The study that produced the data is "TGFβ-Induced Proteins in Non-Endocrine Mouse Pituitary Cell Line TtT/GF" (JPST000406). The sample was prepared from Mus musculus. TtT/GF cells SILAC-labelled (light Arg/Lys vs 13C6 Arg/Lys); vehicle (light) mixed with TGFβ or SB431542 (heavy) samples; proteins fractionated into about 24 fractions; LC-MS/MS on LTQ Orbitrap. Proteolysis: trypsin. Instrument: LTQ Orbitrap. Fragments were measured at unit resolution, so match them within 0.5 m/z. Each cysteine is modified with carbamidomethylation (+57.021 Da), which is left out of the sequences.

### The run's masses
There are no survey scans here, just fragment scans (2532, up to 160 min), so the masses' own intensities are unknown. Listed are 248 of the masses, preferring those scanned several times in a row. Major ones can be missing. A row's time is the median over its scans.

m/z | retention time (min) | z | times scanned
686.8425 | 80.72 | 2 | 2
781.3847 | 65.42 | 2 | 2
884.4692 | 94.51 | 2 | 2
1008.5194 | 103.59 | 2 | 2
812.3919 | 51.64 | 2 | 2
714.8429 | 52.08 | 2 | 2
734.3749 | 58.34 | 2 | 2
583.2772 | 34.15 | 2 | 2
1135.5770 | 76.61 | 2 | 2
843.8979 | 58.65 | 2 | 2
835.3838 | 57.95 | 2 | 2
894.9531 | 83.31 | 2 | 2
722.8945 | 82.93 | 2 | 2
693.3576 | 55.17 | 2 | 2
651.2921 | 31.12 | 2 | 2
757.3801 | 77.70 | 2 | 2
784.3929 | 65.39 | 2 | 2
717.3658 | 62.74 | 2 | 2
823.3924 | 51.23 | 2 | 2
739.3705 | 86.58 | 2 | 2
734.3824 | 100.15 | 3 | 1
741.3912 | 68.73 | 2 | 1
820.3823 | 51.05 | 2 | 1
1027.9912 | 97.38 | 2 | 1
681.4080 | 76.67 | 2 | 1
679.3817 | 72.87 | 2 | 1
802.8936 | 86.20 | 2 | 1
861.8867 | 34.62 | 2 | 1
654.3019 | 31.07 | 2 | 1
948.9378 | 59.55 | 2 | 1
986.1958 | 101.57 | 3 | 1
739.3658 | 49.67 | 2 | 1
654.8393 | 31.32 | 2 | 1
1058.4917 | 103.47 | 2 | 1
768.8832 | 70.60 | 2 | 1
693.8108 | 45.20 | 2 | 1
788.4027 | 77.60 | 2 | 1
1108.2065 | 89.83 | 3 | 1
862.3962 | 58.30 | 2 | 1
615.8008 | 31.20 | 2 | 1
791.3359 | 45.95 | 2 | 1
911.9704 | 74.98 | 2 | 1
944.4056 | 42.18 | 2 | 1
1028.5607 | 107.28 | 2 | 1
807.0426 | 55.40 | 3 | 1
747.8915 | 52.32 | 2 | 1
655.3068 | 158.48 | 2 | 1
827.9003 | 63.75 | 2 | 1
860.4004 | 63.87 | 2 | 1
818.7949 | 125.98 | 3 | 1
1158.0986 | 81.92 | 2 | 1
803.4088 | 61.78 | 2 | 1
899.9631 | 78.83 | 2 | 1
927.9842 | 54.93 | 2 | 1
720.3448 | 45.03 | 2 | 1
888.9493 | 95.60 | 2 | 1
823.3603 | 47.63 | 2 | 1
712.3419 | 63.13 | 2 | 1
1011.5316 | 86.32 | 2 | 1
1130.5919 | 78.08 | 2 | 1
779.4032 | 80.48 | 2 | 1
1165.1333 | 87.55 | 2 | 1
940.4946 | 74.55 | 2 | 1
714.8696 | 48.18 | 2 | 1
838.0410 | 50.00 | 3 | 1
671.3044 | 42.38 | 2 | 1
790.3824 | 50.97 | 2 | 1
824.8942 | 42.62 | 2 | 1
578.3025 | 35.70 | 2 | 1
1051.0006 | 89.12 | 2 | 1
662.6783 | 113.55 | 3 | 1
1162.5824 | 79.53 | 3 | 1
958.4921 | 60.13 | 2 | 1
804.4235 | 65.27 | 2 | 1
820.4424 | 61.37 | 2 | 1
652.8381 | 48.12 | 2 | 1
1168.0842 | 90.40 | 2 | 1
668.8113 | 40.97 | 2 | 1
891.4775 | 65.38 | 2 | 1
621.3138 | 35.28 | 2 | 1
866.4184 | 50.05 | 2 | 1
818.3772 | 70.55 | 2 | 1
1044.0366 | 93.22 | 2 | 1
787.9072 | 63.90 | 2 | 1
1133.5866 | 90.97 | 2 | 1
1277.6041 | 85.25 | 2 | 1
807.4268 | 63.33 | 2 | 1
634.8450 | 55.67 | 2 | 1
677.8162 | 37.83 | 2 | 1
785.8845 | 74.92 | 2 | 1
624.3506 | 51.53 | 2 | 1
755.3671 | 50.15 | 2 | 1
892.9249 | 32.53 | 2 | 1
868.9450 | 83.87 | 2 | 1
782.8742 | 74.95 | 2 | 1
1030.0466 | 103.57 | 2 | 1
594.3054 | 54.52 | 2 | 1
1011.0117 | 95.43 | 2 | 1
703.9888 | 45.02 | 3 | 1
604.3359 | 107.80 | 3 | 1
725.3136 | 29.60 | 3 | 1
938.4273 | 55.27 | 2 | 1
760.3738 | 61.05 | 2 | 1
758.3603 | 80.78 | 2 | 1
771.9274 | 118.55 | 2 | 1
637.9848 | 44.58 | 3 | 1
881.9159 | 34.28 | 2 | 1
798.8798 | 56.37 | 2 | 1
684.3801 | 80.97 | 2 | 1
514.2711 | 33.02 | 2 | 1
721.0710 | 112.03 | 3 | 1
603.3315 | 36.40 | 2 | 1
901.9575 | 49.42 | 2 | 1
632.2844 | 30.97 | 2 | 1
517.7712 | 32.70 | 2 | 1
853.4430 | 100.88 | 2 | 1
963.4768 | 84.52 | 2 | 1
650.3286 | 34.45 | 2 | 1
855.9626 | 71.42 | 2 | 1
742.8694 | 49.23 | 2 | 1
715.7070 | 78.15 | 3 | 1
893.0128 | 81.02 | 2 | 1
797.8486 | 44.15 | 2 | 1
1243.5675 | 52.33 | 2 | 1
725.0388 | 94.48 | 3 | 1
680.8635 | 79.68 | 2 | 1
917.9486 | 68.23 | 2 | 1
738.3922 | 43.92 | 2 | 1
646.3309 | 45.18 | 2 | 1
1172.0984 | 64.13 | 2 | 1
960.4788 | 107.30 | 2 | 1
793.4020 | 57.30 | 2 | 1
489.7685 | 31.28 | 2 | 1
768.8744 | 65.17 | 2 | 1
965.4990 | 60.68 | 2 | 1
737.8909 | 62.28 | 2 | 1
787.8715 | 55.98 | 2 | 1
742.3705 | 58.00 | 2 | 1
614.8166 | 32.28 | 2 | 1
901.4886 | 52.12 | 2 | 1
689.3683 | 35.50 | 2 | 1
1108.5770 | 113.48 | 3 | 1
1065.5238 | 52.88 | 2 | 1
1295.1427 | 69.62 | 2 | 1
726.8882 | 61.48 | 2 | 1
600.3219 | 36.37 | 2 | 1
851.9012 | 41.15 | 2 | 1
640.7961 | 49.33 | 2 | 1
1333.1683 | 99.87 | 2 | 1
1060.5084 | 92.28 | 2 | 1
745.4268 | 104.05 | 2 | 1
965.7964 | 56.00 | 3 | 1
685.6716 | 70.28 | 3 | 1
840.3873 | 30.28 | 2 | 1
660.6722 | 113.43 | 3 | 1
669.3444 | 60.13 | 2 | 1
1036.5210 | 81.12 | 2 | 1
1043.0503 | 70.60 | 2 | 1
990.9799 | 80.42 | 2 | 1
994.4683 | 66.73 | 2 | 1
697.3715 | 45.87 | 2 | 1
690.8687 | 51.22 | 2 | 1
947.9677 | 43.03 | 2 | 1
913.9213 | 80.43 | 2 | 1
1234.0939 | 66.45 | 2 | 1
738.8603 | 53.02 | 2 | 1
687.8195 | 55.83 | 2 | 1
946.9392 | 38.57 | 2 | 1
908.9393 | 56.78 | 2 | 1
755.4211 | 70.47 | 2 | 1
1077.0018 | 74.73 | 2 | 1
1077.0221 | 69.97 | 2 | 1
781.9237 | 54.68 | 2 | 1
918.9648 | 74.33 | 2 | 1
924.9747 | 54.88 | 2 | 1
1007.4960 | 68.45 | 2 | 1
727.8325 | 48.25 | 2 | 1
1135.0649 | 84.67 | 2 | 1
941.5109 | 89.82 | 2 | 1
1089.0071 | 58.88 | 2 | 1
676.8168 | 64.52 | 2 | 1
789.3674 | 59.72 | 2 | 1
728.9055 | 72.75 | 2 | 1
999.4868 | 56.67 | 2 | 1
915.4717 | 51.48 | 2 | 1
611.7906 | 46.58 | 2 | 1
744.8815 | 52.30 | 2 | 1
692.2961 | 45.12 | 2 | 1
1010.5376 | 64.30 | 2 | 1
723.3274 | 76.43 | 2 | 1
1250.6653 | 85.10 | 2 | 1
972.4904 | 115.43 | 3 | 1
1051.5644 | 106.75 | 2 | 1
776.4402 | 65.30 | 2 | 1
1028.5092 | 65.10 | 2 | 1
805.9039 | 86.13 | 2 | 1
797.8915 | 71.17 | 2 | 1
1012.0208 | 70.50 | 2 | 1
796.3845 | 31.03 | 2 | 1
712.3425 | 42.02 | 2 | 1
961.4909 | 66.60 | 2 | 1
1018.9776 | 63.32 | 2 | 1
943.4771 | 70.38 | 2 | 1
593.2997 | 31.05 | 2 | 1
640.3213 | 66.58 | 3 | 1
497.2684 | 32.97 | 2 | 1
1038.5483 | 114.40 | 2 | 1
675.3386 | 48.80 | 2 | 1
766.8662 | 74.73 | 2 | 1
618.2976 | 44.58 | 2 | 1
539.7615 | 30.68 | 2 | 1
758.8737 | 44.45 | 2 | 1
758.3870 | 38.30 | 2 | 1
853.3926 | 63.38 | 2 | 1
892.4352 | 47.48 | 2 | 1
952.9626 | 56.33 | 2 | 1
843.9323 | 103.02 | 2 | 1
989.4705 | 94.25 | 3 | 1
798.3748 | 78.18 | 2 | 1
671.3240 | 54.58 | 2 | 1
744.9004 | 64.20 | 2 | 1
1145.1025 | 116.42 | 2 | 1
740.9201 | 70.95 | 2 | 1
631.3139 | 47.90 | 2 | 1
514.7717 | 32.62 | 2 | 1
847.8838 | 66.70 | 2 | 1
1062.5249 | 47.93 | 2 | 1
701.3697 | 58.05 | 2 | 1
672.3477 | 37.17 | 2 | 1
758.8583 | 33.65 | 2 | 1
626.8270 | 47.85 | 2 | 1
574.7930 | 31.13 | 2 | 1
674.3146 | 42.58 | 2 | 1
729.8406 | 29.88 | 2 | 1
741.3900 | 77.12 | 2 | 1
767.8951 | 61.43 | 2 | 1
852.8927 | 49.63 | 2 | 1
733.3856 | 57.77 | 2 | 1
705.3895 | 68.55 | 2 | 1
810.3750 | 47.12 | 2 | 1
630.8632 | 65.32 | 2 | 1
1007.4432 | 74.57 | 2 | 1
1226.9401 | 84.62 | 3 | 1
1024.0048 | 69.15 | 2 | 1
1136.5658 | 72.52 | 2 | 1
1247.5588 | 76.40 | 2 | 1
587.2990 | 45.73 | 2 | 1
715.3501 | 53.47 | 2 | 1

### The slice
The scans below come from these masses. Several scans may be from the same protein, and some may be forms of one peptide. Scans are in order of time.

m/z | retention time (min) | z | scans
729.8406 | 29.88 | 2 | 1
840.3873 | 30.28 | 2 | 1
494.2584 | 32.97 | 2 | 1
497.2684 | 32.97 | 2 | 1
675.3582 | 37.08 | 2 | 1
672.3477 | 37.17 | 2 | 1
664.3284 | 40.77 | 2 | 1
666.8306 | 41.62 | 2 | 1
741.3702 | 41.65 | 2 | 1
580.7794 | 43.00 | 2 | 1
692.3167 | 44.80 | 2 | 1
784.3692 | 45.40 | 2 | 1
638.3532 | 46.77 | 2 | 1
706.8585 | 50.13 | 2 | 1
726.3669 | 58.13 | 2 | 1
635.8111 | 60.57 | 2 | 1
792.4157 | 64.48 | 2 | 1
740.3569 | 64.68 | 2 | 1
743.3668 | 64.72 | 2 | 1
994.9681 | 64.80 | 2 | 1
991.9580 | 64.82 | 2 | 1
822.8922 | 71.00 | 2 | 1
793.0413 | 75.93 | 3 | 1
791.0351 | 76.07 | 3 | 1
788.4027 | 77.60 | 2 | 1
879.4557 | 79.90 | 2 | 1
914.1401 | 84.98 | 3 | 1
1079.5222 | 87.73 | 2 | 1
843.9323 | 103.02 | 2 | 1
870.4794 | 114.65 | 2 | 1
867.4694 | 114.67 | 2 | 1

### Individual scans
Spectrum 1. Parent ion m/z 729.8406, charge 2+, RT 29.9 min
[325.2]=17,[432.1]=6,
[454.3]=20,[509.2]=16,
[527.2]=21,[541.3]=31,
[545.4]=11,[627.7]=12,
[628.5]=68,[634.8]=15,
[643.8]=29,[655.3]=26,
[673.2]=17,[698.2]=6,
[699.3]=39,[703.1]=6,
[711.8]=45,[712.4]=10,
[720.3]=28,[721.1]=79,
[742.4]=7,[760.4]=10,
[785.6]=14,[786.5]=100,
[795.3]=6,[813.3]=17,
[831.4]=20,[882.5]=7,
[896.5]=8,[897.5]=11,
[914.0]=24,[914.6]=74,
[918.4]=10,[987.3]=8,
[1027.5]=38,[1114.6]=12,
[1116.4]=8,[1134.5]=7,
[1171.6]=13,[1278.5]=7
Best match: TADGSLQSASSEGSR(+6)
Estimated probability: 99%
Assigned peaks: [(325.2, "y3"), (454.3, "y4"), (541.3, "y5"), (628.5, "y6"), (699.3, "y7"), (786.5, "y8"), (914.6, "y9"), (1027.5, "y10"), (1114.6, "y11"), (1171.6, "y12"), (643.8, "y13^2"), (432.1, "b5"), (545.4, "b6"), (673.2, "b7"), (760.4, "b8"), (831.4, "b9"), (918.4, "b10"), (1134.5, "b12"), (1278.5, "b14"), (896.5, "y9-H2O"), (897.5, "y9-NH3"), (634.8, "y13-H2O^2"), (527.2, "b6-H2O"), (655.3, "b7-H2O"), (742.4, "b8-H2O"), (813.3, "b9-H2O"), (987.3, "b11-H2O"), (1116.4, "b12-H2O"), (721.1, "parent-H2O^2")]

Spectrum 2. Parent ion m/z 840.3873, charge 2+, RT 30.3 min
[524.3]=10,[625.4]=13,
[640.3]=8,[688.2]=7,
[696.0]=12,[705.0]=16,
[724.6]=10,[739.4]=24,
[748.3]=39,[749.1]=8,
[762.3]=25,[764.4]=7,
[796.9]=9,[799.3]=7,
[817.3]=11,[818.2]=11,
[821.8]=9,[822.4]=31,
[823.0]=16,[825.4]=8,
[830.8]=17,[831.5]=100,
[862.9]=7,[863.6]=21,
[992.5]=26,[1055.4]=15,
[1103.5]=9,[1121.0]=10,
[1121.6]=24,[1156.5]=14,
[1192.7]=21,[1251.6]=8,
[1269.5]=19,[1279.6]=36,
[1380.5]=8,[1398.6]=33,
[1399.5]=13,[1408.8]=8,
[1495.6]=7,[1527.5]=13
Best match: SPSESAEETHTLEEK(+6)
Estimated probability: 99%
Assigned peaks: [(524.3, "y4"), (625.4, "y5"), (762.3, "y6"), (863.6, "y7"), (992.5, "y8"), (1121.6, "y9"), (1192.7, "y10"), (1279.6, "y11"), (640.3, "y11^2"), (1408.8, "y12"), (705.0, "y12^2"), (1495.6, "y13"), (748.3, "y13^2"), (796.9, "y14^2"), (688.2, "b7"), (817.3, "b8"), (1055.4, "b10"), (1156.5, "b11"), (1269.5, "b12"), (1398.6, "b13"), (1527.5, "b14"), (764.4, "b14^2"), (1103.5, "y9-H2O"), (696.0, "y12-H2O^2"), (739.4, "y13-H2O^2"), (799.3, "b8-H2O"), (1251.6, "b12-H2O"), (1380.5, "b13-H2O"), (831.5, "parent-H2O^2"), (1399.5, "b13 13C")]

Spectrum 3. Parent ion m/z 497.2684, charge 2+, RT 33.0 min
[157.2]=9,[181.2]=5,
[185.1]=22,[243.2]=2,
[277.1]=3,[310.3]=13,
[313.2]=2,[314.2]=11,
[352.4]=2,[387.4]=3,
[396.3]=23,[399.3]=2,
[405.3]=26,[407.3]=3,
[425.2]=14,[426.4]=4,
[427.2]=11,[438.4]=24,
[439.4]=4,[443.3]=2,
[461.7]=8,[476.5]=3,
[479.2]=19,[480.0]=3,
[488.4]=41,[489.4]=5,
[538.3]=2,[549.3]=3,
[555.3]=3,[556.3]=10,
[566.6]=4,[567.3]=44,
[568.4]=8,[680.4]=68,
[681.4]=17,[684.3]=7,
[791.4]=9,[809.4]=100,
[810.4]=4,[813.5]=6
Best match: ALELEQER(+6)
Estimated probability: 99%
Assigned peaks: [(181.2, "y1"), (310.3, "y2"), (438.4, "y3"), (567.3, "y4"), (680.4, "y5"), (809.4, "y6"), (405.3, "y6^2"), (461.7, "y7^2"), (185.1, "b2"), (314.2, "b3"), (427.2, "b4"), (556.3, "b5"), (684.3, "b6"), (813.5, "b7"), (549.3, "y4-H2O"), (791.4, "y6-H2O"), (396.3, "y6-H2O^2"), (538.3, "b5-H2O"), (157.2, "a2"), (399.3, "a4"), (488.4, "parent-H2O^2"), (439.4, "y3 13C"), (568.4, "y4 13C"), (681.4, "y5 13C"), (810.4, "y6 13C")]

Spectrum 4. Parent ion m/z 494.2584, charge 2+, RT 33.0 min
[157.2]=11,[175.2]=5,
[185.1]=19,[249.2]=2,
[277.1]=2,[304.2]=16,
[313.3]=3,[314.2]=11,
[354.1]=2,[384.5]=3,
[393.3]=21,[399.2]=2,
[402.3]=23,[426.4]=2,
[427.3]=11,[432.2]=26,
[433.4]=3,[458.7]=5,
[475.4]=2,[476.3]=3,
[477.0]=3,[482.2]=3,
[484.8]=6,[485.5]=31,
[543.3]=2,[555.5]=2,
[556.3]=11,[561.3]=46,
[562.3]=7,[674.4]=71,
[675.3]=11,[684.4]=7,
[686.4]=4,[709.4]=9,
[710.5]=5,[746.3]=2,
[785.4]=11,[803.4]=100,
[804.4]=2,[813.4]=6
Relative to scan 3, this peptide measures about 6.02 Da lighter. Shared peaks include that scan's b2, b3, b4, b5, b6 and b7. Moved by the same mass: scan 3's y1 to 175.2, y2 to 304.2, y3 to 432.2, y4 to 561.3, y5 to 674.4.
Best match: ALELEQER
Estimated probability: 99%
Assigned peaks: [(175.2, "y1"), (304.2, "y2"), (432.2, "y3"), (561.3, "y4"), (674.4, "y5"), (803.4, "y6"), (402.3, "y6^2"), (458.7, "y7^2"), (185.1, "b2"), (314.2, "b3"), (427.3, "b4"), (556.3, "b5"), (684.4, "b6"), (813.4, "b7"), (543.3, "y4-H2O"), (393.3, "y6-H2O^2"), (157.2, "a2 or y1-H2O"), (785.4, "y6-H2O or a7"), (485.5, "parent-H2O^2"), (433.4, "y3 13C"), (562.3, "y4 13C"), (675.3, "y5 13C"), (804.4, "y6 13C")]

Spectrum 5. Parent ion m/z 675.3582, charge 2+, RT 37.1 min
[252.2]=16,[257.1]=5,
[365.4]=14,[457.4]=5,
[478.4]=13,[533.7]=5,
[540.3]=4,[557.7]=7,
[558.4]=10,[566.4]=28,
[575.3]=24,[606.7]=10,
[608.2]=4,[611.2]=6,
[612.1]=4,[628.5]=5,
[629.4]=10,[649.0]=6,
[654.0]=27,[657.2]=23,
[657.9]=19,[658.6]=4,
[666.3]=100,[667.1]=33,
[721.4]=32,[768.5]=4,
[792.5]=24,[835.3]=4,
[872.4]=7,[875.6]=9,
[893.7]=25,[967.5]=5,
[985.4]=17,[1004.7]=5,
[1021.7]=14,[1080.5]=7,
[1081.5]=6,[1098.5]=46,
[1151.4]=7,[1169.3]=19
Best match: AEQQTADQLLAR(+6)
Estimated probability: 99%
Assigned peaks: [(252.2, "y2"), (365.4, "y3"), (478.4, "y4"), (606.7, "y5"), (721.4, "y6"), (792.5, "y7"), (893.7, "y8"), (1021.7, "y9"), (575.3, "y10^2"), (457.4, "b4"), (558.4, "b5"), (629.4, "b6"), (872.4, "b8"), (985.4, "b9"), (1098.5, "b10"), (875.6, "y8-H2O"), (1004.7, "y9-NH3"), (566.4, "y10-H2O^2"), (540.3, "b5-H2O"), (611.2, "b6-H2O"), (967.5, "b9-H2O"), (1080.5, "b10-H2O"), (666.3, "parent-H2O^2")]

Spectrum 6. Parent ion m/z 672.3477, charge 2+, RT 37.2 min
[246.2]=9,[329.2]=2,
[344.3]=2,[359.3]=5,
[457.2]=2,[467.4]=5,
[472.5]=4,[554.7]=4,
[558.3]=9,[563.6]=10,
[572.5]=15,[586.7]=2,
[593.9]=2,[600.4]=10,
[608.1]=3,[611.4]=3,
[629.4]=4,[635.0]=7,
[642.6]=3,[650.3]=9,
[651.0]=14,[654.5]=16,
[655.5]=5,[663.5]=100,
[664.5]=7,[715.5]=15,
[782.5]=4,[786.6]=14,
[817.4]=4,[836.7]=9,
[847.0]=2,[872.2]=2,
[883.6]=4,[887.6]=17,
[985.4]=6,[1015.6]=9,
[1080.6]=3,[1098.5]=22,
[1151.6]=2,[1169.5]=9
Against scan 5, the neutral mass is about 6.02 Da lighter. Recurring here: scan 5's b4, b5, b6, b9 and b10. Moved by the same mass: scan 5's y2 to 246.2, y3 to 359.3, y4 to 472.5, y5 to 600.4, y6 to 715.5.
Best match: AEQQTADQLLAR
Estimated probability: 99%
Assigned peaks: [(246.2, "y2"), (359.3, "y3"), (472.5, "y4"), (600.4, "y5"), (715.5, "y6"), (786.6, "y7"), (887.6, "y8"), (1015.6, "y9"), (572.5, "y10^2"), (329.2, "b3"), (457.2, "b4"), (558.3, "b5"), (629.4, "b6"), (985.4, "b9"), (1098.5, "b10"), (1169.5, "b11"), (563.6, "y10-H2O^2"), (611.4, "b6-H2O"), (1080.6, "b10-H2O"), (1151.6, "b11-H2O"), (663.5, "parent-H2O^2")]

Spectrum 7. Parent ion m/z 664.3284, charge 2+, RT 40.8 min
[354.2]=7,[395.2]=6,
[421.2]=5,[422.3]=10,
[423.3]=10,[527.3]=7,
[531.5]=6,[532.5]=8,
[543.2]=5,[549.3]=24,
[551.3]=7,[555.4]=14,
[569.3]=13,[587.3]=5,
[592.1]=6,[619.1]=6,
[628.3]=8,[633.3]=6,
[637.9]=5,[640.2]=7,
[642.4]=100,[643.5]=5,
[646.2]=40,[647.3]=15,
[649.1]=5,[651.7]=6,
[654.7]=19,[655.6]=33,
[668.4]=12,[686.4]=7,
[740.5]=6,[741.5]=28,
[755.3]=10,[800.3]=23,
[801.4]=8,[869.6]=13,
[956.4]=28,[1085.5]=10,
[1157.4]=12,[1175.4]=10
Best match: ELESQVSCLEK(+6)
Estimated probability: 99%
Assigned peaks: [(395.2, "y3"), (555.4, "y4"), (642.4, "y5"), (741.5, "y6"), (869.6, "y7"), (956.4, "y8"), (1085.5, "y9"), (543.2, "y9^2"), (587.3, "b5"), (686.4, "b6"), (1175.4, "b10"), (354.2, "b3-H2O"), (569.3, "b5-H2O"), (668.4, "b6-H2O"), (655.6, "parent-H2O^2"), (643.5, "y5 13C")]

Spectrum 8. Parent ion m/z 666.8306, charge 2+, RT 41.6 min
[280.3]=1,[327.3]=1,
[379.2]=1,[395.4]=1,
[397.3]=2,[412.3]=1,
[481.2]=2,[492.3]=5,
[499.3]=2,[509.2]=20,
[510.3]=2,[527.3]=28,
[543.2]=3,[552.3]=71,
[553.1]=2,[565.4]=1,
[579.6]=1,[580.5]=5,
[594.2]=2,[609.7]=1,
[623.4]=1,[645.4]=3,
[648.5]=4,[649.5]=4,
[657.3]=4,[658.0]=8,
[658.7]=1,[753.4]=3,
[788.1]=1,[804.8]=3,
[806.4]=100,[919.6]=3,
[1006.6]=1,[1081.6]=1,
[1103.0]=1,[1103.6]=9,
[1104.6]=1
Best match: NDPSLPEPACVK(+6)
Estimated probability: 99%
Assigned peaks: [(412.3, "y3"), (580.5, "y5"), (806.4, "y7"), (919.6, "y8"), (1103.6, "y10"), (552.3, "y10^2"), (527.3, "b5"), (753.4, "b7"), (509.2, "b5-H2O"), (658.0, "parent-H2O^2"), (1104.6, "y10 13C")]

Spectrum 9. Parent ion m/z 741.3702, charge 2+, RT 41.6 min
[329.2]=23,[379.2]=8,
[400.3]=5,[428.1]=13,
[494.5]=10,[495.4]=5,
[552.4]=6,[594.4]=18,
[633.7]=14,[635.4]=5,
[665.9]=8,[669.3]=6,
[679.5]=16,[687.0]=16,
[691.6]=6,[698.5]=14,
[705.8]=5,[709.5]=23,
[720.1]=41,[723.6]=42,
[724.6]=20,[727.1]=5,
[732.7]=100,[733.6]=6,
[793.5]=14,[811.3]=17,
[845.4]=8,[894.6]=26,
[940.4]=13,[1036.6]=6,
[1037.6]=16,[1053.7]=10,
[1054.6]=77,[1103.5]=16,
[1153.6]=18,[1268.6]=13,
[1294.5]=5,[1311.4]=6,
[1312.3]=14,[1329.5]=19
Best match: VNDVCTNGQDLIK(+6)
Estimated probability: 99%
Assigned peaks: [(379.2, "y3"), (494.5, "y4"), (679.5, "y6"), (793.5, "y7"), (894.6, "y8"), (1054.6, "y9"), (1153.6, "y10"), (1268.6, "y11"), (329.2, "b3"), (428.1, "b4"), (1103.5, "b10"), (1329.5, "b12"), (1036.6, "y9-H2O"), (1037.6, "y9-NH3"), (400.3, "a4"), (732.7, "parent-H2O^2")]

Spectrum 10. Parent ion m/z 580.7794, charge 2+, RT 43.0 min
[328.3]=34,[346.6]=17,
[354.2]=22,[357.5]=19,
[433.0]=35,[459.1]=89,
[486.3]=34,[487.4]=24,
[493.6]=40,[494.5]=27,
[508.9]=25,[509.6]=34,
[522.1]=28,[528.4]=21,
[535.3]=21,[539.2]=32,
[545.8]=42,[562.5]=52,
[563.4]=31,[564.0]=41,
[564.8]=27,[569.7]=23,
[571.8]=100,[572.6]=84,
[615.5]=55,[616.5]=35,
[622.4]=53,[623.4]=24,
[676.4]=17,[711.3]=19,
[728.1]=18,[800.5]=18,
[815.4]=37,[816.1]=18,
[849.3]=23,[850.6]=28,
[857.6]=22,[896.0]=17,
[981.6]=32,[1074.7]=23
Best match: SSEEIESAFR(+6)
Estimated probability: 99%
Assigned peaks: [(328.3, "y2"), (486.3, "y4"), (615.5, "y5"), (857.6, "y7"), (433.0, "b4"), (815.4, "b8-H2O"), (528.4, "b5-H2O or y9-H2O^2"), (571.8, "parent-H2O^2")]

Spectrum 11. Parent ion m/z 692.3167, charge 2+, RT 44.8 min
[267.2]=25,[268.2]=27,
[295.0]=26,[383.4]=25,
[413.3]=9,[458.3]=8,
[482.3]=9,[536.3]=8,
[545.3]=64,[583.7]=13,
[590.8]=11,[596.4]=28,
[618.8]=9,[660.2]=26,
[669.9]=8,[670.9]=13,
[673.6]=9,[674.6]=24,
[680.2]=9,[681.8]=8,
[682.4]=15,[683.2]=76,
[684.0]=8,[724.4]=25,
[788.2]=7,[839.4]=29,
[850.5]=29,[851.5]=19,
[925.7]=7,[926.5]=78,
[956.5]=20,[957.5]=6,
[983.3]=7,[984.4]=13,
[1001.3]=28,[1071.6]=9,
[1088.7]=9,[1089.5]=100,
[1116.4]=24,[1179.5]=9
Best match: FFYSDQNVDSR(+6)
Estimated probability: 99%
Assigned peaks: [(268.2, "y2"), (383.4, "y3"), (482.3, "y4"), (596.4, "y5"), (724.4, "y6"), (839.4, "y7"), (926.5, "y8"), (1089.5, "y9"), (618.8, "y10^2"), (295.0, "b2"), (458.3, "b3"), (545.3, "b4"), (660.2, "b5"), (788.2, "b6"), (1001.3, "b8"), (1116.4, "b9"), (1071.6, "y9-H2O"), (983.3, "b8-H2O"), (984.4, "b8-NH3"), (267.2, "a2"), (683.2, "parent-H2O^2")]

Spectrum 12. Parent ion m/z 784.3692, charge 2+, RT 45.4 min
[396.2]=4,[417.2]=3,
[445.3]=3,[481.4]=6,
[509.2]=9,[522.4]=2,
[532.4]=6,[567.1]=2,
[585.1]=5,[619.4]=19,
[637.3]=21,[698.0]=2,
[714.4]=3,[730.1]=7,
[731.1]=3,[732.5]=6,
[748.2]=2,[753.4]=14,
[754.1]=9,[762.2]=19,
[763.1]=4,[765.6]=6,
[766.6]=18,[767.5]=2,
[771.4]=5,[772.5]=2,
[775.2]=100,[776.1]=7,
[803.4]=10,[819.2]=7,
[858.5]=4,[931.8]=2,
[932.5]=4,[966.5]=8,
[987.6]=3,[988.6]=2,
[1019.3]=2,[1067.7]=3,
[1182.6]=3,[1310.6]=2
Best match: QEQDTYALSSYTR(+6)
Estimated probability: 99%
Assigned peaks: [(445.3, "y3"), (532.4, "y4"), (619.4, "y5"), (732.5, "y6"), (803.4, "y7"), (966.5, "y8"), (1067.7, "y9"), (1182.6, "y10"), (1310.6, "y11"), (714.4, "y6-H2O"), (585.1, "b5-NH3"), (932.5, "b8-NH3"), (1019.3, "b9-NH3"), (775.2, "parent-H2O^2")]

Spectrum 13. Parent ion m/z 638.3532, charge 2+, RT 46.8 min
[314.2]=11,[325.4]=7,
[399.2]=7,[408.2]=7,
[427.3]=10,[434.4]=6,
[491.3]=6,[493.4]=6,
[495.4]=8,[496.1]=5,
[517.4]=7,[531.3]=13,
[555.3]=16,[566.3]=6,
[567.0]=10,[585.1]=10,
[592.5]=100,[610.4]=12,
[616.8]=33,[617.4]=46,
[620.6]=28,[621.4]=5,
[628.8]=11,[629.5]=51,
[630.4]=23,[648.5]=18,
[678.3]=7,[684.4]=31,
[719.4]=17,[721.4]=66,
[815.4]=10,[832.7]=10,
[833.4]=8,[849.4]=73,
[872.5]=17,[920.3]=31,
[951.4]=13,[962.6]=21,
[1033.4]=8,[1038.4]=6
Best match: VDVIQEPGLSGR(+6)
Estimated probability: 99%
Assigned peaks: [(325.4, "y3"), (495.4, "y5"), (592.5, "y6"), (721.4, "y7"), (849.4, "y8"), (962.6, "y9"), (531.3, "y10^2"), (314.2, "b3"), (427.3, "b4"), (555.3, "b5"), (684.4, "b6"), (399.2, "a4"), (629.5, "parent-H2O^2")]

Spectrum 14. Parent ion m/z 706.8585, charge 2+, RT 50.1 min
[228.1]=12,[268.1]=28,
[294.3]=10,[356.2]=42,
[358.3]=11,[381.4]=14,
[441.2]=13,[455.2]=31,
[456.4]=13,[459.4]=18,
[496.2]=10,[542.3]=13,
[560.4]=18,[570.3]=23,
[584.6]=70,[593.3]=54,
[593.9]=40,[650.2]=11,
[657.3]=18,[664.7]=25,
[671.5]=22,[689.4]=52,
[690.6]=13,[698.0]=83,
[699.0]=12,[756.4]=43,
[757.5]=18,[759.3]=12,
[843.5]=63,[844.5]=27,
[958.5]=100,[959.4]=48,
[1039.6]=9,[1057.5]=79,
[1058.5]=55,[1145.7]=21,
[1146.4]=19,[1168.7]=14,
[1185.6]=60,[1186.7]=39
Best match: NIQVDSPYDISR(+6)
Estimated probability: 99%
Assigned peaks: [(268.1, "y2"), (381.4, "y3"), (496.2, "y4"), (756.4, "y6"), (843.5, "y7"), (958.5, "y8"), (1057.5, "y9"), (1185.6, "y10"), (593.3, "y10^2"), (650.2, "y11^2"), (228.1, "b2"), (356.2, "b3"), (455.2, "b4"), (570.3, "b5"), (657.3, "b6"), (1145.7, "b10"), (1039.6, "y9-H2O"), (1168.7, "y10-NH3"), (542.3, "a5"), (698.0, "parent-H2O^2"), (456.4, "b4 13C"), (757.5, "y6 13C"), (844.5, "y7 13C"), (959.4, "y8 13C"), (1058.5, "y9 13C"), (1186.7, "y10 13C")]

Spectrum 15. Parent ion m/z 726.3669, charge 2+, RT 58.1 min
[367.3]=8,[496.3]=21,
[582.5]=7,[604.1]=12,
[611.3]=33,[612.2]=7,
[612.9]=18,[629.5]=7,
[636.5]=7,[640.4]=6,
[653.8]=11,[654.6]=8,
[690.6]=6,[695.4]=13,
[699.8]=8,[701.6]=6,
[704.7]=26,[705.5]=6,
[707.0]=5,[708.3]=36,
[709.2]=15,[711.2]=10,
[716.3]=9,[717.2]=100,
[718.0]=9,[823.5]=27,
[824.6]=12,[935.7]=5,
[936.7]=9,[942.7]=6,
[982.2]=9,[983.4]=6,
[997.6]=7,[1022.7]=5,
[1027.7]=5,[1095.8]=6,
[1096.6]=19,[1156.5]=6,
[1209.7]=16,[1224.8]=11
Best match: NLQCLVIDEADR(+6)
Estimated probability: 99%
Assigned peaks: [(367.3, "y3"), (496.3, "y4"), (611.3, "y5"), (823.5, "y7"), (936.7, "y8"), (1096.6, "y9"), (1224.8, "y10"), (612.9, "y10^2"), (629.5, "b5"), (1156.5, "b10"), (604.1, "y10-H2O^2"), (717.2, "parent-H2O^2"), (612.2, "y5 13C"), (824.6, "y7 13C")]

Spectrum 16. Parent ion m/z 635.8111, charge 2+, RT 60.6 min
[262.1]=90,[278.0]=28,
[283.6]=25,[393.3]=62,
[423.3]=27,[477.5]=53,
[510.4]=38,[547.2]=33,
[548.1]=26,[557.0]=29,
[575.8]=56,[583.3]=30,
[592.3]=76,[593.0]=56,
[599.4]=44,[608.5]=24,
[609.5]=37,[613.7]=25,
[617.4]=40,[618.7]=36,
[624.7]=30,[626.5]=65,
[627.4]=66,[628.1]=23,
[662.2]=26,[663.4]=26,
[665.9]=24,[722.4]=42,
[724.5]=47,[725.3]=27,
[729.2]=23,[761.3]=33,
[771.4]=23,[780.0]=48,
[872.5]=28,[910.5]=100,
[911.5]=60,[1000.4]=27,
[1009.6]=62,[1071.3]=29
Best match: FNVWDVGGQDK(+6)
Estimated probability: 99%
Assigned peaks: [(510.4, "y5"), (609.5, "y6"), (724.5, "y7"), (910.5, "y8"), (1009.6, "y9"), (262.1, "b2"), (547.2, "b4"), (662.2, "b5"), (761.3, "b6"), (725.3, "y7 13C"), (911.5, "y8 13C")]

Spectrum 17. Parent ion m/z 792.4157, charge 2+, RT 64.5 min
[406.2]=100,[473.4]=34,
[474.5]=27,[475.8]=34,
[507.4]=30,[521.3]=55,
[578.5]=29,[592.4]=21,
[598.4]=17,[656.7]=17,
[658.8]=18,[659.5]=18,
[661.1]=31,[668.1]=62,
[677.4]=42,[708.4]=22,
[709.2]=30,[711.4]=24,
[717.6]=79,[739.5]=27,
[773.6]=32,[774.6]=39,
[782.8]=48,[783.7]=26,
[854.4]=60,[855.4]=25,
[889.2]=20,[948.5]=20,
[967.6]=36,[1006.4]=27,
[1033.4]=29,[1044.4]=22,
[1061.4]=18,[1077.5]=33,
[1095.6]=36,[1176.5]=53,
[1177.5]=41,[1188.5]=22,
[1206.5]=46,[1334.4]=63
Best match: TYEEIASLVAEQPK(+6)
Estimated probability: 99%
Assigned peaks: [(507.4, "y4"), (578.5, "y5"), (677.4, "y6"), (948.5, "y9"), (1061.4, "y10"), (1006.4, "b9"), (1077.5, "b10"), (1206.5, "b11"), (1334.4, "b12"), (889.2, "b8-H2O"), (1188.5, "b11-H2O")]

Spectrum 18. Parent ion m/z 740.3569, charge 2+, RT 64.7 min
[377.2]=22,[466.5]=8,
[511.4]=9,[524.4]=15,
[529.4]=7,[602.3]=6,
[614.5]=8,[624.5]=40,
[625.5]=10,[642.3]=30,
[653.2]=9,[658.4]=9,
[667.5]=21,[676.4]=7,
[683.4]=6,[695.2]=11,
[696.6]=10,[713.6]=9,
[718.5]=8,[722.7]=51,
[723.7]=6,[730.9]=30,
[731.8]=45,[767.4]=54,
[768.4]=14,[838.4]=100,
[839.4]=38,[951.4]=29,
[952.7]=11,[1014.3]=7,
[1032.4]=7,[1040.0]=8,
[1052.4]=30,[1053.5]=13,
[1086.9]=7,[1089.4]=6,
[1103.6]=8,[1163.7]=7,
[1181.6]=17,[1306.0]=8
Best match: AGGIETIANEFSDR
Estimated probability: 99%
Assigned peaks: [(377.2, "y3"), (524.4, "y4"), (653.2, "y5"), (767.4, "y6"), (838.4, "y7"), (951.4, "y8"), (1052.4, "y9"), (1181.6, "y10"), (676.4, "y12^2"), (529.4, "b6"), (642.3, "b7"), (1103.6, "b11"), (1163.7, "y10-H2O"), (667.5, "y12-H2O^2"), (511.4, "b6-H2O"), (624.5, "b7-H2O"), (731.8, "parent-H2O^2"), (625.5, "b7-H2O 13C"), (768.4, "y6 13C"), (839.4, "y7 13C"), (1053.5, "y9 13C")]

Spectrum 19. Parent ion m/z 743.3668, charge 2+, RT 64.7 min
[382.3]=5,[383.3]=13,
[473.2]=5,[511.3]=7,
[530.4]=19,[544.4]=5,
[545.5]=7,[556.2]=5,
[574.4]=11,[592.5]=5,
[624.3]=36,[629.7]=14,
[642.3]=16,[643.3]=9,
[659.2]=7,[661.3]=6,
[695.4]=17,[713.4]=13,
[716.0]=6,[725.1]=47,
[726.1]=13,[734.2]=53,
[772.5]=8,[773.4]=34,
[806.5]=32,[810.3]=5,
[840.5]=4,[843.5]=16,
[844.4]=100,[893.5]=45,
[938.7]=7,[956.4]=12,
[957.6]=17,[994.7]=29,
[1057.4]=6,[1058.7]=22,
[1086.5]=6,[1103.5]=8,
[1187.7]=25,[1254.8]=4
Compared with scan 18, the neutral mass is about 6.02 Da heavier. Shared peaks include that scan's b11. Shifted by that mass: scan 18's y3 to 383.3, y4 to 530.4, y5 to 659.2, y6 to 773.4, y7 to 844.4.
Best match: AGGIETIANEFSDR(+6)
Estimated probability: 99%
Assigned peaks: [(383.3, "y3"), (530.4, "y4"), (659.2, "y5"), (773.4, "y6"), (844.4, "y7"), (957.6, "y8"), (1058.7, "y9"), (1187.7, "y10"), (713.4, "b8"), (956.4, "b10"), (1103.5, "b11"), (511.3, "b6-H2O"), (624.3, "b7-H2O"), (695.4, "b8-H2O"), (810.3, "b9-NH3"), (938.7, "b10-H2O"), (1086.5, "b11-NH3"), (642.3, "b7 or y5-NH3"), (734.2, "parent-H2O^2")]

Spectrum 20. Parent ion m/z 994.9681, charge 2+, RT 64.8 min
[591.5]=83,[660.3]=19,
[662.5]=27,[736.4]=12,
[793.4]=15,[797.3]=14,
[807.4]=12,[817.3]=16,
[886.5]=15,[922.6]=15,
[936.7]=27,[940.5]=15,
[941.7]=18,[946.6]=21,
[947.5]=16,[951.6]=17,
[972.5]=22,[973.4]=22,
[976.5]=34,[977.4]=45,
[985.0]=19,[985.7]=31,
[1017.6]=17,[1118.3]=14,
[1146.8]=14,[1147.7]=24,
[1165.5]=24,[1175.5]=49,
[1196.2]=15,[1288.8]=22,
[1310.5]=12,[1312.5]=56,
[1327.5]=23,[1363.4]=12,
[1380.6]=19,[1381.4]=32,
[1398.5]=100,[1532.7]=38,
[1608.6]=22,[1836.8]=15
Best match: AANEAGYFNEEMAPIEVK(+6)
Estimated probability: 99%
Assigned peaks: [(662.5, "y6"), (793.4, "y7"), (922.6, "y8"), (1165.5, "y10"), (1312.5, "y11"), (1532.7, "y13"), (1327.5, "b12"), (1398.5, "b13"), (1608.6, "b15"), (1836.8, "b17"), (660.3, "b7-NH3"), (807.4, "b8-NH3"), (1310.5, "b12-NH3"), (1381.4, "b13-NH3"), (985.7, "parent-H2O^2")]

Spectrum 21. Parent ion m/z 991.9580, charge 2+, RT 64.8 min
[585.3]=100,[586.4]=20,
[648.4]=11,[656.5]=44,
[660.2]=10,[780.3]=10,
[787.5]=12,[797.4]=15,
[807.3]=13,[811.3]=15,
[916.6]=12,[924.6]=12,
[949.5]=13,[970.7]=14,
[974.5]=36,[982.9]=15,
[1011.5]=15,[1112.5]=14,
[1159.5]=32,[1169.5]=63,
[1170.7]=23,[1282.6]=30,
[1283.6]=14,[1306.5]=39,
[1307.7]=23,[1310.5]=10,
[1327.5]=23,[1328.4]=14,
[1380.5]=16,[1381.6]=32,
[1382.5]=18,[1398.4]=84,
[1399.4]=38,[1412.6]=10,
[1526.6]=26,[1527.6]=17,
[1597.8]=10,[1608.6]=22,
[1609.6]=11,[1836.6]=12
Against scan 20, the neutral mass is about 6.02 Da lighter. The peaks in common include scan 20's b12, b13, b15 and b17. Moved by the same mass: scan 20's y6 to 656.5, y7 to 787.5, y8 to 916.6, y10 to 1159.5, y11 to 1306.5.
Best match: AANEAGYFNEEMAPIEVK
Estimated probability: 99%
Assigned peaks: [(585.3, "y5"), (656.5, "y6"), (787.5, "y7"), (916.6, "y8"), (1159.5, "y10"), (1306.5, "y11"), (1526.6, "y13"), (1597.8, "y14"), (1327.5, "b12"), (1398.4, "b13"), (1608.6, "b15"), (1836.6, "b17"), (660.2, "b7-NH3"), (807.3, "b8-NH3"), (1310.5, "b12-NH3"), (1380.5, "b13-H2O"), (1381.6, "b13-NH3"), (982.9, "parent-H2O^2"), (586.4, "y5 13C"), (1307.7, "y11 13C"), (1328.4, "b12 13C"), (1382.5, "b13-NH3 13C"), (1399.4, "b13 13C"), (1527.6, "y13 13C"), (1609.6, "b15 13C")]

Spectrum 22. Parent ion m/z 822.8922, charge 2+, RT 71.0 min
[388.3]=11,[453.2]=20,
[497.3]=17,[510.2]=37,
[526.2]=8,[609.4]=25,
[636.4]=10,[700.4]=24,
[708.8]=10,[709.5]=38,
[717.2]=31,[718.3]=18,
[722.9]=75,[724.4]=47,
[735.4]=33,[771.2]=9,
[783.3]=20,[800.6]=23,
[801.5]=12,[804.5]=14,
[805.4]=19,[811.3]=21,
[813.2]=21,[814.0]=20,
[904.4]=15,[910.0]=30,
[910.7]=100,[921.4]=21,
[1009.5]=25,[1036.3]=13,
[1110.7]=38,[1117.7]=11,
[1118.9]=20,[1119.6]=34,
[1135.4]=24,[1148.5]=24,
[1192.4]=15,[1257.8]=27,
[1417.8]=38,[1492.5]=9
Best match: NICFTVWDVGGQDK(+6)
Estimated probability: 99%
Assigned peaks: [(453.2, "y4"), (510.2, "y5"), (609.4, "y6"), (724.4, "y7"), (910.7, "y8"), (1009.5, "y9"), (1110.7, "y10"), (1257.8, "y11"), (1417.8, "y12"), (709.5, "y12^2"), (388.3, "b3"), (636.4, "b5"), (735.4, "b6"), (921.4, "b7"), (1036.3, "b8"), (1135.4, "b9"), (1192.4, "b10"), (1492.5, "b13"), (717.2, "b6-H2O"), (904.4, "b7-NH3")]

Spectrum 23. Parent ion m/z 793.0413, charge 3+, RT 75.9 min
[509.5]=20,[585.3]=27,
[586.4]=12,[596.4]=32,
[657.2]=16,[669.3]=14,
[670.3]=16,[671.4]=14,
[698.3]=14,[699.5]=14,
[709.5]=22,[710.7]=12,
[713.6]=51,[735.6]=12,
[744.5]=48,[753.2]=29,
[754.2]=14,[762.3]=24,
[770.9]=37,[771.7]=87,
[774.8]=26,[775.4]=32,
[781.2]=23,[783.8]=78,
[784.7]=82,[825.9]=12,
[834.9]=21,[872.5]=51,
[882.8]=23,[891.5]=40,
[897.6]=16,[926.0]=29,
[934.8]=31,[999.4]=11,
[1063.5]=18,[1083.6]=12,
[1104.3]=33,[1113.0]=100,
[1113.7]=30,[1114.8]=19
Best match: NDPHLCDFIETYYLSEQVK(+6)
Estimated probability: 90%
Assigned peaks: [(509.5, "y4"), (596.4, "y5"), (709.5, "y6"), (872.5, "y7"), (834.9, "b13^2"), (891.5, "b14^2"), (934.8, "b15^2"), (1063.5, "b17^2"), (1113.0, "b18^2"), (744.5, "b12-H2O^2"), (825.9, "b13-H2O^2"), (926.0, "b15-H2O^2"), (1104.3, "b18-H2O^2"), (999.4, "b8 or b16^2")]

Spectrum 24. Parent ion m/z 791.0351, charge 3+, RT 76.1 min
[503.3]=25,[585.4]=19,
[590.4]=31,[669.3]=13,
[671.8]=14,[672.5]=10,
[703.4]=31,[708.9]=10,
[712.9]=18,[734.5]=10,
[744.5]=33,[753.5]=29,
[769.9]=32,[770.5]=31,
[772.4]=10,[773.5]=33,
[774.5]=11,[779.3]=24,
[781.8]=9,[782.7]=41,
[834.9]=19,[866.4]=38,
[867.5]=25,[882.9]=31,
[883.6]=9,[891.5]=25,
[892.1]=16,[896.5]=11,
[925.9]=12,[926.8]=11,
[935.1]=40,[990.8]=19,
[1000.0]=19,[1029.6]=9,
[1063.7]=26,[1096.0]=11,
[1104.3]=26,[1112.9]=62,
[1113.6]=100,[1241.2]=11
Against scan 23, this peptide measures about 6.02 Da lighter. The peaks in common include scan 23's b13^2, b14^2, b15^2, b17^2 and b18^2. Shifted by that mass: that scan's y4 to 503.3, y5 to 590.4, y6 to 703.4, y7 to 866.4.
Best match: NDPHLCDFIETYYLSEQVK
Estimated probability: 90%
Assigned peaks: [(503.3, "y4"), (590.4, "y5"), (703.4, "y6"), (866.4, "y7"), (1029.6, "y8"), (671.8, "b11^2"), (753.5, "b12^2"), (834.9, "b13^2"), (891.5, "b14^2"), (935.1, "b15^2"), (1063.7, "b17^2"), (1112.9, "b18^2"), (744.5, "b12-H2O^2"), (925.9, "b15-H2O^2"), (867.5, "y7 13C")]

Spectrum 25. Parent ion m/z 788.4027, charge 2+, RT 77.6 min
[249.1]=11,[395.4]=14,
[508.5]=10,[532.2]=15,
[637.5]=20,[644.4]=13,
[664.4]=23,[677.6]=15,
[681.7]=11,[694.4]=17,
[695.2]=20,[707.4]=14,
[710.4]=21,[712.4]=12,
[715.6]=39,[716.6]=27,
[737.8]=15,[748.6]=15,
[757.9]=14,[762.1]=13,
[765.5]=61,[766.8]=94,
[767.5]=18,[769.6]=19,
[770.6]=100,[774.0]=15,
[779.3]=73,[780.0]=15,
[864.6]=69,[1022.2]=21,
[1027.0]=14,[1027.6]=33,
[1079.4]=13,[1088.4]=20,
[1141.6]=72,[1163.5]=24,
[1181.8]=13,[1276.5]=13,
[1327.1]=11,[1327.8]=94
Best match: TFGENYVQELLEK(+6)
Estimated probability: 99%
Assigned peaks: [(395.4, "y3"), (508.5, "y4"), (637.5, "y5"), (765.5, "y6"), (864.6, "y7"), (1027.6, "y8"), (1141.6, "y9"), (1327.8, "y11"), (664.4, "y11^2"), (249.1, "b2"), (712.4, "b6"), (532.2, "b5-NH3"), (694.4, "b6-H2O"), (1163.5, "b10-H2O"), (779.3, "parent-H2O^2")]

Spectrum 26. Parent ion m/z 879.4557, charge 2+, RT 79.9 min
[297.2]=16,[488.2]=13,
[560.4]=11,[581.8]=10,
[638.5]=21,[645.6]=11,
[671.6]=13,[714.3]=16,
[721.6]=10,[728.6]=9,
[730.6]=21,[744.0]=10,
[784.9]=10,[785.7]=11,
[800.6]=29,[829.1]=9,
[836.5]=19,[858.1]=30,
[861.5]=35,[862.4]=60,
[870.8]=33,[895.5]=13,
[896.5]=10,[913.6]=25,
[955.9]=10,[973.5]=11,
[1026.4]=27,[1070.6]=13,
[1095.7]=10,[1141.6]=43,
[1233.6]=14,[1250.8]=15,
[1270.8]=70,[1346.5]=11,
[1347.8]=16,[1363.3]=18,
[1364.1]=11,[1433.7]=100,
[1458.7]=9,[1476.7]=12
Best match: GPGIYEDLQNYILEK(+6)
Estimated probability: 99%
Assigned peaks: [(671.6, "y5"), (913.6, "y7"), (1026.4, "y8"), (1141.6, "y9"), (1270.8, "y10"), (1433.7, "y11"), (488.2, "b5"), (973.5, "b9"), (1250.8, "b11"), (1476.7, "b13"), (895.5, "y7-H2O"), (714.3, "b7-H2O"), (1070.6, "b10-NH3"), (1233.6, "b11-NH3"), (1458.7, "b13-H2O"), (297.2, "a4"), (870.8, "parent-H2O^2")]

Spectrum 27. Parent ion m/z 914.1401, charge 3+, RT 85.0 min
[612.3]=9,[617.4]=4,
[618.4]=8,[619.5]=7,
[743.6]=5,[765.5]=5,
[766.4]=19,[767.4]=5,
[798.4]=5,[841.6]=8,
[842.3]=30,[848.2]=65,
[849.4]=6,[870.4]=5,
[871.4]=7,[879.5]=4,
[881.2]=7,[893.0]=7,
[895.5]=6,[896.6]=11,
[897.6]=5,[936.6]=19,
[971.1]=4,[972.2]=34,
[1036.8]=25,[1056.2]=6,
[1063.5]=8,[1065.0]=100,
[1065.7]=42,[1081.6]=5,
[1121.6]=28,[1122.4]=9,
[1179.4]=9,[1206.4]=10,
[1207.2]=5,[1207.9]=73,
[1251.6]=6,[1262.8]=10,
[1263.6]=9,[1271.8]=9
Best match: VVQGDIGEANEDVTQIVEILHSGPSK(+6)
Estimated probability: 90%
Assigned peaks: [(618.4, "y6"), (879.5, "y16^2"), (936.6, "y17^2"), (972.2, "y18^2"), (1036.8, "y19^2"), (1065.0, "y20^2"), (1179.4, "y22^2"), (1207.9, "y23^2"), (1271.8, "y24^2"), (848.2, "y24^3"), (612.3, "b6"), (798.4, "b8"), (1262.8, "y24-H2O^2"), (1121.6, "y21^2 or b21-H2O^2")]

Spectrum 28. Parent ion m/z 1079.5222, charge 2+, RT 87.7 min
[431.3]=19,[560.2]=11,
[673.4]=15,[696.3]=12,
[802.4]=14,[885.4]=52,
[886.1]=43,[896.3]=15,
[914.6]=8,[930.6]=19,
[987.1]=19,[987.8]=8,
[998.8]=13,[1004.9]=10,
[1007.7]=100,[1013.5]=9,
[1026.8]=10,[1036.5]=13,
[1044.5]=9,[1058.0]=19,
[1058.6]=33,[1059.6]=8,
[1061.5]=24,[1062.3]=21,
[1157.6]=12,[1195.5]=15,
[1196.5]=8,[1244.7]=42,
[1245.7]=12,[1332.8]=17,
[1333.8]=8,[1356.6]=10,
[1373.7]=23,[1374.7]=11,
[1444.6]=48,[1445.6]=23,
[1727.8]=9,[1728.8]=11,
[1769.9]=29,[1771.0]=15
Best match: GSPFPEVAESVQQELESYR(+6)
Estimated probability: 99%
Assigned peaks: [(431.3, "y3"), (560.2, "y4"), (673.4, "y5"), (802.4, "y6"), (930.6, "y7"), (1058.6, "y8"), (1157.6, "y9"), (1244.7, "y10"), (1373.7, "y11"), (1444.6, "y12"), (1769.9, "y15"), (885.4, "y15^2"), (1007.7, "y17^2"), (914.6, "b9"), (1356.6, "b13"), (1727.8, "b16"), (696.3, "b7-H2O"), (896.3, "b9-H2O"), (1059.6, "y8 13C"), (1245.7, "y10 13C"), (1374.7, "y11 13C"), (1445.6, "y12 13C"), (1728.8, "b16 13C"), (1771.0, "y15 13C")]

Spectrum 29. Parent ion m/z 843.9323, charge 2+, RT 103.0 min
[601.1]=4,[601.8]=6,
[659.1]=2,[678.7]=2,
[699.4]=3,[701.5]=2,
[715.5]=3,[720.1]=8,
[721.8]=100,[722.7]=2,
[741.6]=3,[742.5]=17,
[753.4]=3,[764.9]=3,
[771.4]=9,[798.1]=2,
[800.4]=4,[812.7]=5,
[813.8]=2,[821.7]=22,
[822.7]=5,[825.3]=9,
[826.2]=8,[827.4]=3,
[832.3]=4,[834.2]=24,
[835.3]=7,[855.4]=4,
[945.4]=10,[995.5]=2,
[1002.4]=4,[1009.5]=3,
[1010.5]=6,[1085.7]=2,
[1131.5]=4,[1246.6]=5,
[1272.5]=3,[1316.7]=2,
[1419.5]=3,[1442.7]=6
Best match: MLPVDEFLPVMFDK(+6)
Estimated probability: 99%
Assigned peaks: [(742.5, "y6"), (855.4, "y7"), (1002.4, "y8"), (1131.5, "y9"), (1246.6, "y10"), (1442.7, "y12"), (721.8, "y12^2"), (832.3, "b7"), (945.4, "b8"), (1272.5, "b11")]

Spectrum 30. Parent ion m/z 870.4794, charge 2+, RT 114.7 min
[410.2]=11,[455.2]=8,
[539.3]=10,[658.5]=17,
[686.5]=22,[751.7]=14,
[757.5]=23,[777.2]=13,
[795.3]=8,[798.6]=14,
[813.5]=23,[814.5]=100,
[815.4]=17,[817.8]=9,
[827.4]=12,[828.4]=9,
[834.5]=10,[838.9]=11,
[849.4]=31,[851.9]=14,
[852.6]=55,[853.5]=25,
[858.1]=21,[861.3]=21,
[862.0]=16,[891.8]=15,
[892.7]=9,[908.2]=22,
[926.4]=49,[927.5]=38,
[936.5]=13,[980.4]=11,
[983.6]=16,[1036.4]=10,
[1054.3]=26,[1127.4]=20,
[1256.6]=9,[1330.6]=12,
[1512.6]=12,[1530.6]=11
Best match: ELQLESLLGAFESLGK(+6)
Estimated probability: 99%
Assigned peaks: [(410.2, "y4"), (539.3, "y5"), (686.5, "y6"), (757.5, "y7"), (814.5, "y8"), (927.5, "y9"), (1127.4, "y11"), (1256.6, "y12"), (813.5, "b7"), (926.4, "b8"), (983.6, "b9"), (1330.6, "b12"), (1530.6, "b14"), (795.3, "b7-H2O"), (1036.4, "b10-H2O"), (861.3, "parent-H2O^2"), (815.4, "y8 13C")]

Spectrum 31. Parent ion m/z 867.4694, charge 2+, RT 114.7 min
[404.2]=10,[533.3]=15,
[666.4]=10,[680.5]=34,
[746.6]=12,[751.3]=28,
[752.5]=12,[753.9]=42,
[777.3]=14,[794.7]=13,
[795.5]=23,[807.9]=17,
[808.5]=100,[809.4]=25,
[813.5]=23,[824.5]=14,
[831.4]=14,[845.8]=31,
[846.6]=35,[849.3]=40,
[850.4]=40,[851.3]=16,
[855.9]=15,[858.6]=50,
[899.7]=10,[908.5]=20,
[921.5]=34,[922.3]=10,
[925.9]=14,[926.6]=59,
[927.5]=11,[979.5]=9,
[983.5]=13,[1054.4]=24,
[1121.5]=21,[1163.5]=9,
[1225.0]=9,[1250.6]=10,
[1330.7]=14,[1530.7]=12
Against scan 30, the neutral mass is about 6.02 Da lighter. The peaks in common include scan 30's b7, b8, b9, b12 and b14. Moved by the same mass: that scan's y4 to 404.2, y5 to 533.3, y6 to 680.5, y7 to 751.3, y8 to 808.5.
Best match: ELQLESLLGAFESLGK
Estimated probability: 99%
Assigned peaks: [(404.2, "y4"), (533.3, "y5"), (680.5, "y6"), (751.3, "y7"), (808.5, "y8"), (921.5, "y9"), (1121.5, "y11"), (1250.6, "y12"), (746.6, "y14^2"), (813.5, "b7"), (926.6, "b8"), (983.5, "b9"), (1054.4, "b10"), (1330.7, "b12"), (1530.7, "b14"), (795.5, "b7-H2O"), (908.5, "b8-H2O"), (858.6, "parent-H2O^2"), (809.4, "y8 13C"), (922.3, "y9 13C"), (927.5, "b8 13C")]

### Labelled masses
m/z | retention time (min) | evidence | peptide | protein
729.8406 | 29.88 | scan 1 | TADGSLQSASSEGSR(+6) | Fmr1
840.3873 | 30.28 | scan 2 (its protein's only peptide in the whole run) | SPSESAEETHTLEEK(+6) | Ranbp3 (rests on one peptide)
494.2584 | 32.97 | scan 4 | ALELEQER | Msn (or a close relative)
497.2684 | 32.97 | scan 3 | ALELEQER(+6) | Msn (or a close relative)
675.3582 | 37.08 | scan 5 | AEQQTADQLLAR(+6) | Lamc1
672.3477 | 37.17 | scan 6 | AEQQTADQLLAR | Lamc1
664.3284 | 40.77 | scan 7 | ELESQVSCLEK(+6) | Rrbp1
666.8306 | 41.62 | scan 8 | NDPSLPEPACVK(+6) | Nars1
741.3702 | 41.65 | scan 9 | VNDVCTNGQDLIK(+6) | Sptan1
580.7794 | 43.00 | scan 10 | SSEEIESAFR(+6) | Sptan1
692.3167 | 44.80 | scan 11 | FFYSDQNVDSR(+6) | Tln1 (or a close relative)
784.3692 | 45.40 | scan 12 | QEQDTYALSSYTR(+6) | Acat1
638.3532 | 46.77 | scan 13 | VDVIQEPGLSGR(+6) | Tmx4
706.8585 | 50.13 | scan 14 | NIQVDSPYDISR(+6) | Rpn1
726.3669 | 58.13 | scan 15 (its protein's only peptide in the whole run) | NLQCLVIDEADR(+6) | Ddx18 (rests on one peptide)
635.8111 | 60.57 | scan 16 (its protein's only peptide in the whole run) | FNVWDVGGQDK(+6) | Arf6 (rests on one peptide)
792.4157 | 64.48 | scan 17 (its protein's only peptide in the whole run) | TYEEIASLVAEQPK(+6) | Snx9 (rests on one peptide)
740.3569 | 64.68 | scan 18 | AGGIETIANEFSDR | Hsph1
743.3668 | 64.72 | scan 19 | AGGIETIANEFSDR(+6) | Hsph1
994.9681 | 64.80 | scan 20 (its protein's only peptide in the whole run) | AANEAGYFNEEMAPIEVK(+6) | Acaa2 (rests on one peptide)
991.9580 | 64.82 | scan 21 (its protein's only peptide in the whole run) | AANEAGYFNEEMAPIEVK | Acaa2 (rests on one peptide)
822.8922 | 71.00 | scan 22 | NICFTVWDVGGQDK(+6) | Arf4 (or a close relative)
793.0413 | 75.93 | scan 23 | NDPHLCDFIETYYLSEQVK(+6) | Fth1
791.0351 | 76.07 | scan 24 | NDPHLCDFIETYYLSEQVK | Fth1
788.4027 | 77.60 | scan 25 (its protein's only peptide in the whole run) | TFGENYVQELLEK(+6) | Plpbp (rests on one peptide)
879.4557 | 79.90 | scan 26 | GPGIYEDLQNYILEK(+6) | Tmx4
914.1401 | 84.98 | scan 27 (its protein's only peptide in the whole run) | VVQGDIGEANEDVTQIVEILHSGPSK(+6) | Ddx42 (rests on one peptide)
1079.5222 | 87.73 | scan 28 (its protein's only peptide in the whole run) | GSPFPEVAESVQQELESYR(+6) | Scfd1 (rests on one peptide)
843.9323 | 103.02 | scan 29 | MLPVDEFLPVMFDK(+6) | Colgalt1
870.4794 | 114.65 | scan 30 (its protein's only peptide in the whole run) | ELQLESLLGAFESLGK(+6) | Ecpas (rests on one peptide)
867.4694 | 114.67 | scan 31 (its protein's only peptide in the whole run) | ELQLESLLGAFESLGK | Ecpas (rests on one peptide)

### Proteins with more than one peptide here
- Scans 9 and 10: 2 peptides of Spectrin alpha chain, non-erythrocytic 1 (Sptan1, P16546). These scans cover residues 1926-1938 and 2405-2414 of its 2472 residues.
- Scans 13 and 26: 2 peptides of Thioredoxin-related transmembrane protein 4 (Tmx4, Q8C0L0). These scans cover residues 87-98 and 120-134 of its 335 residues.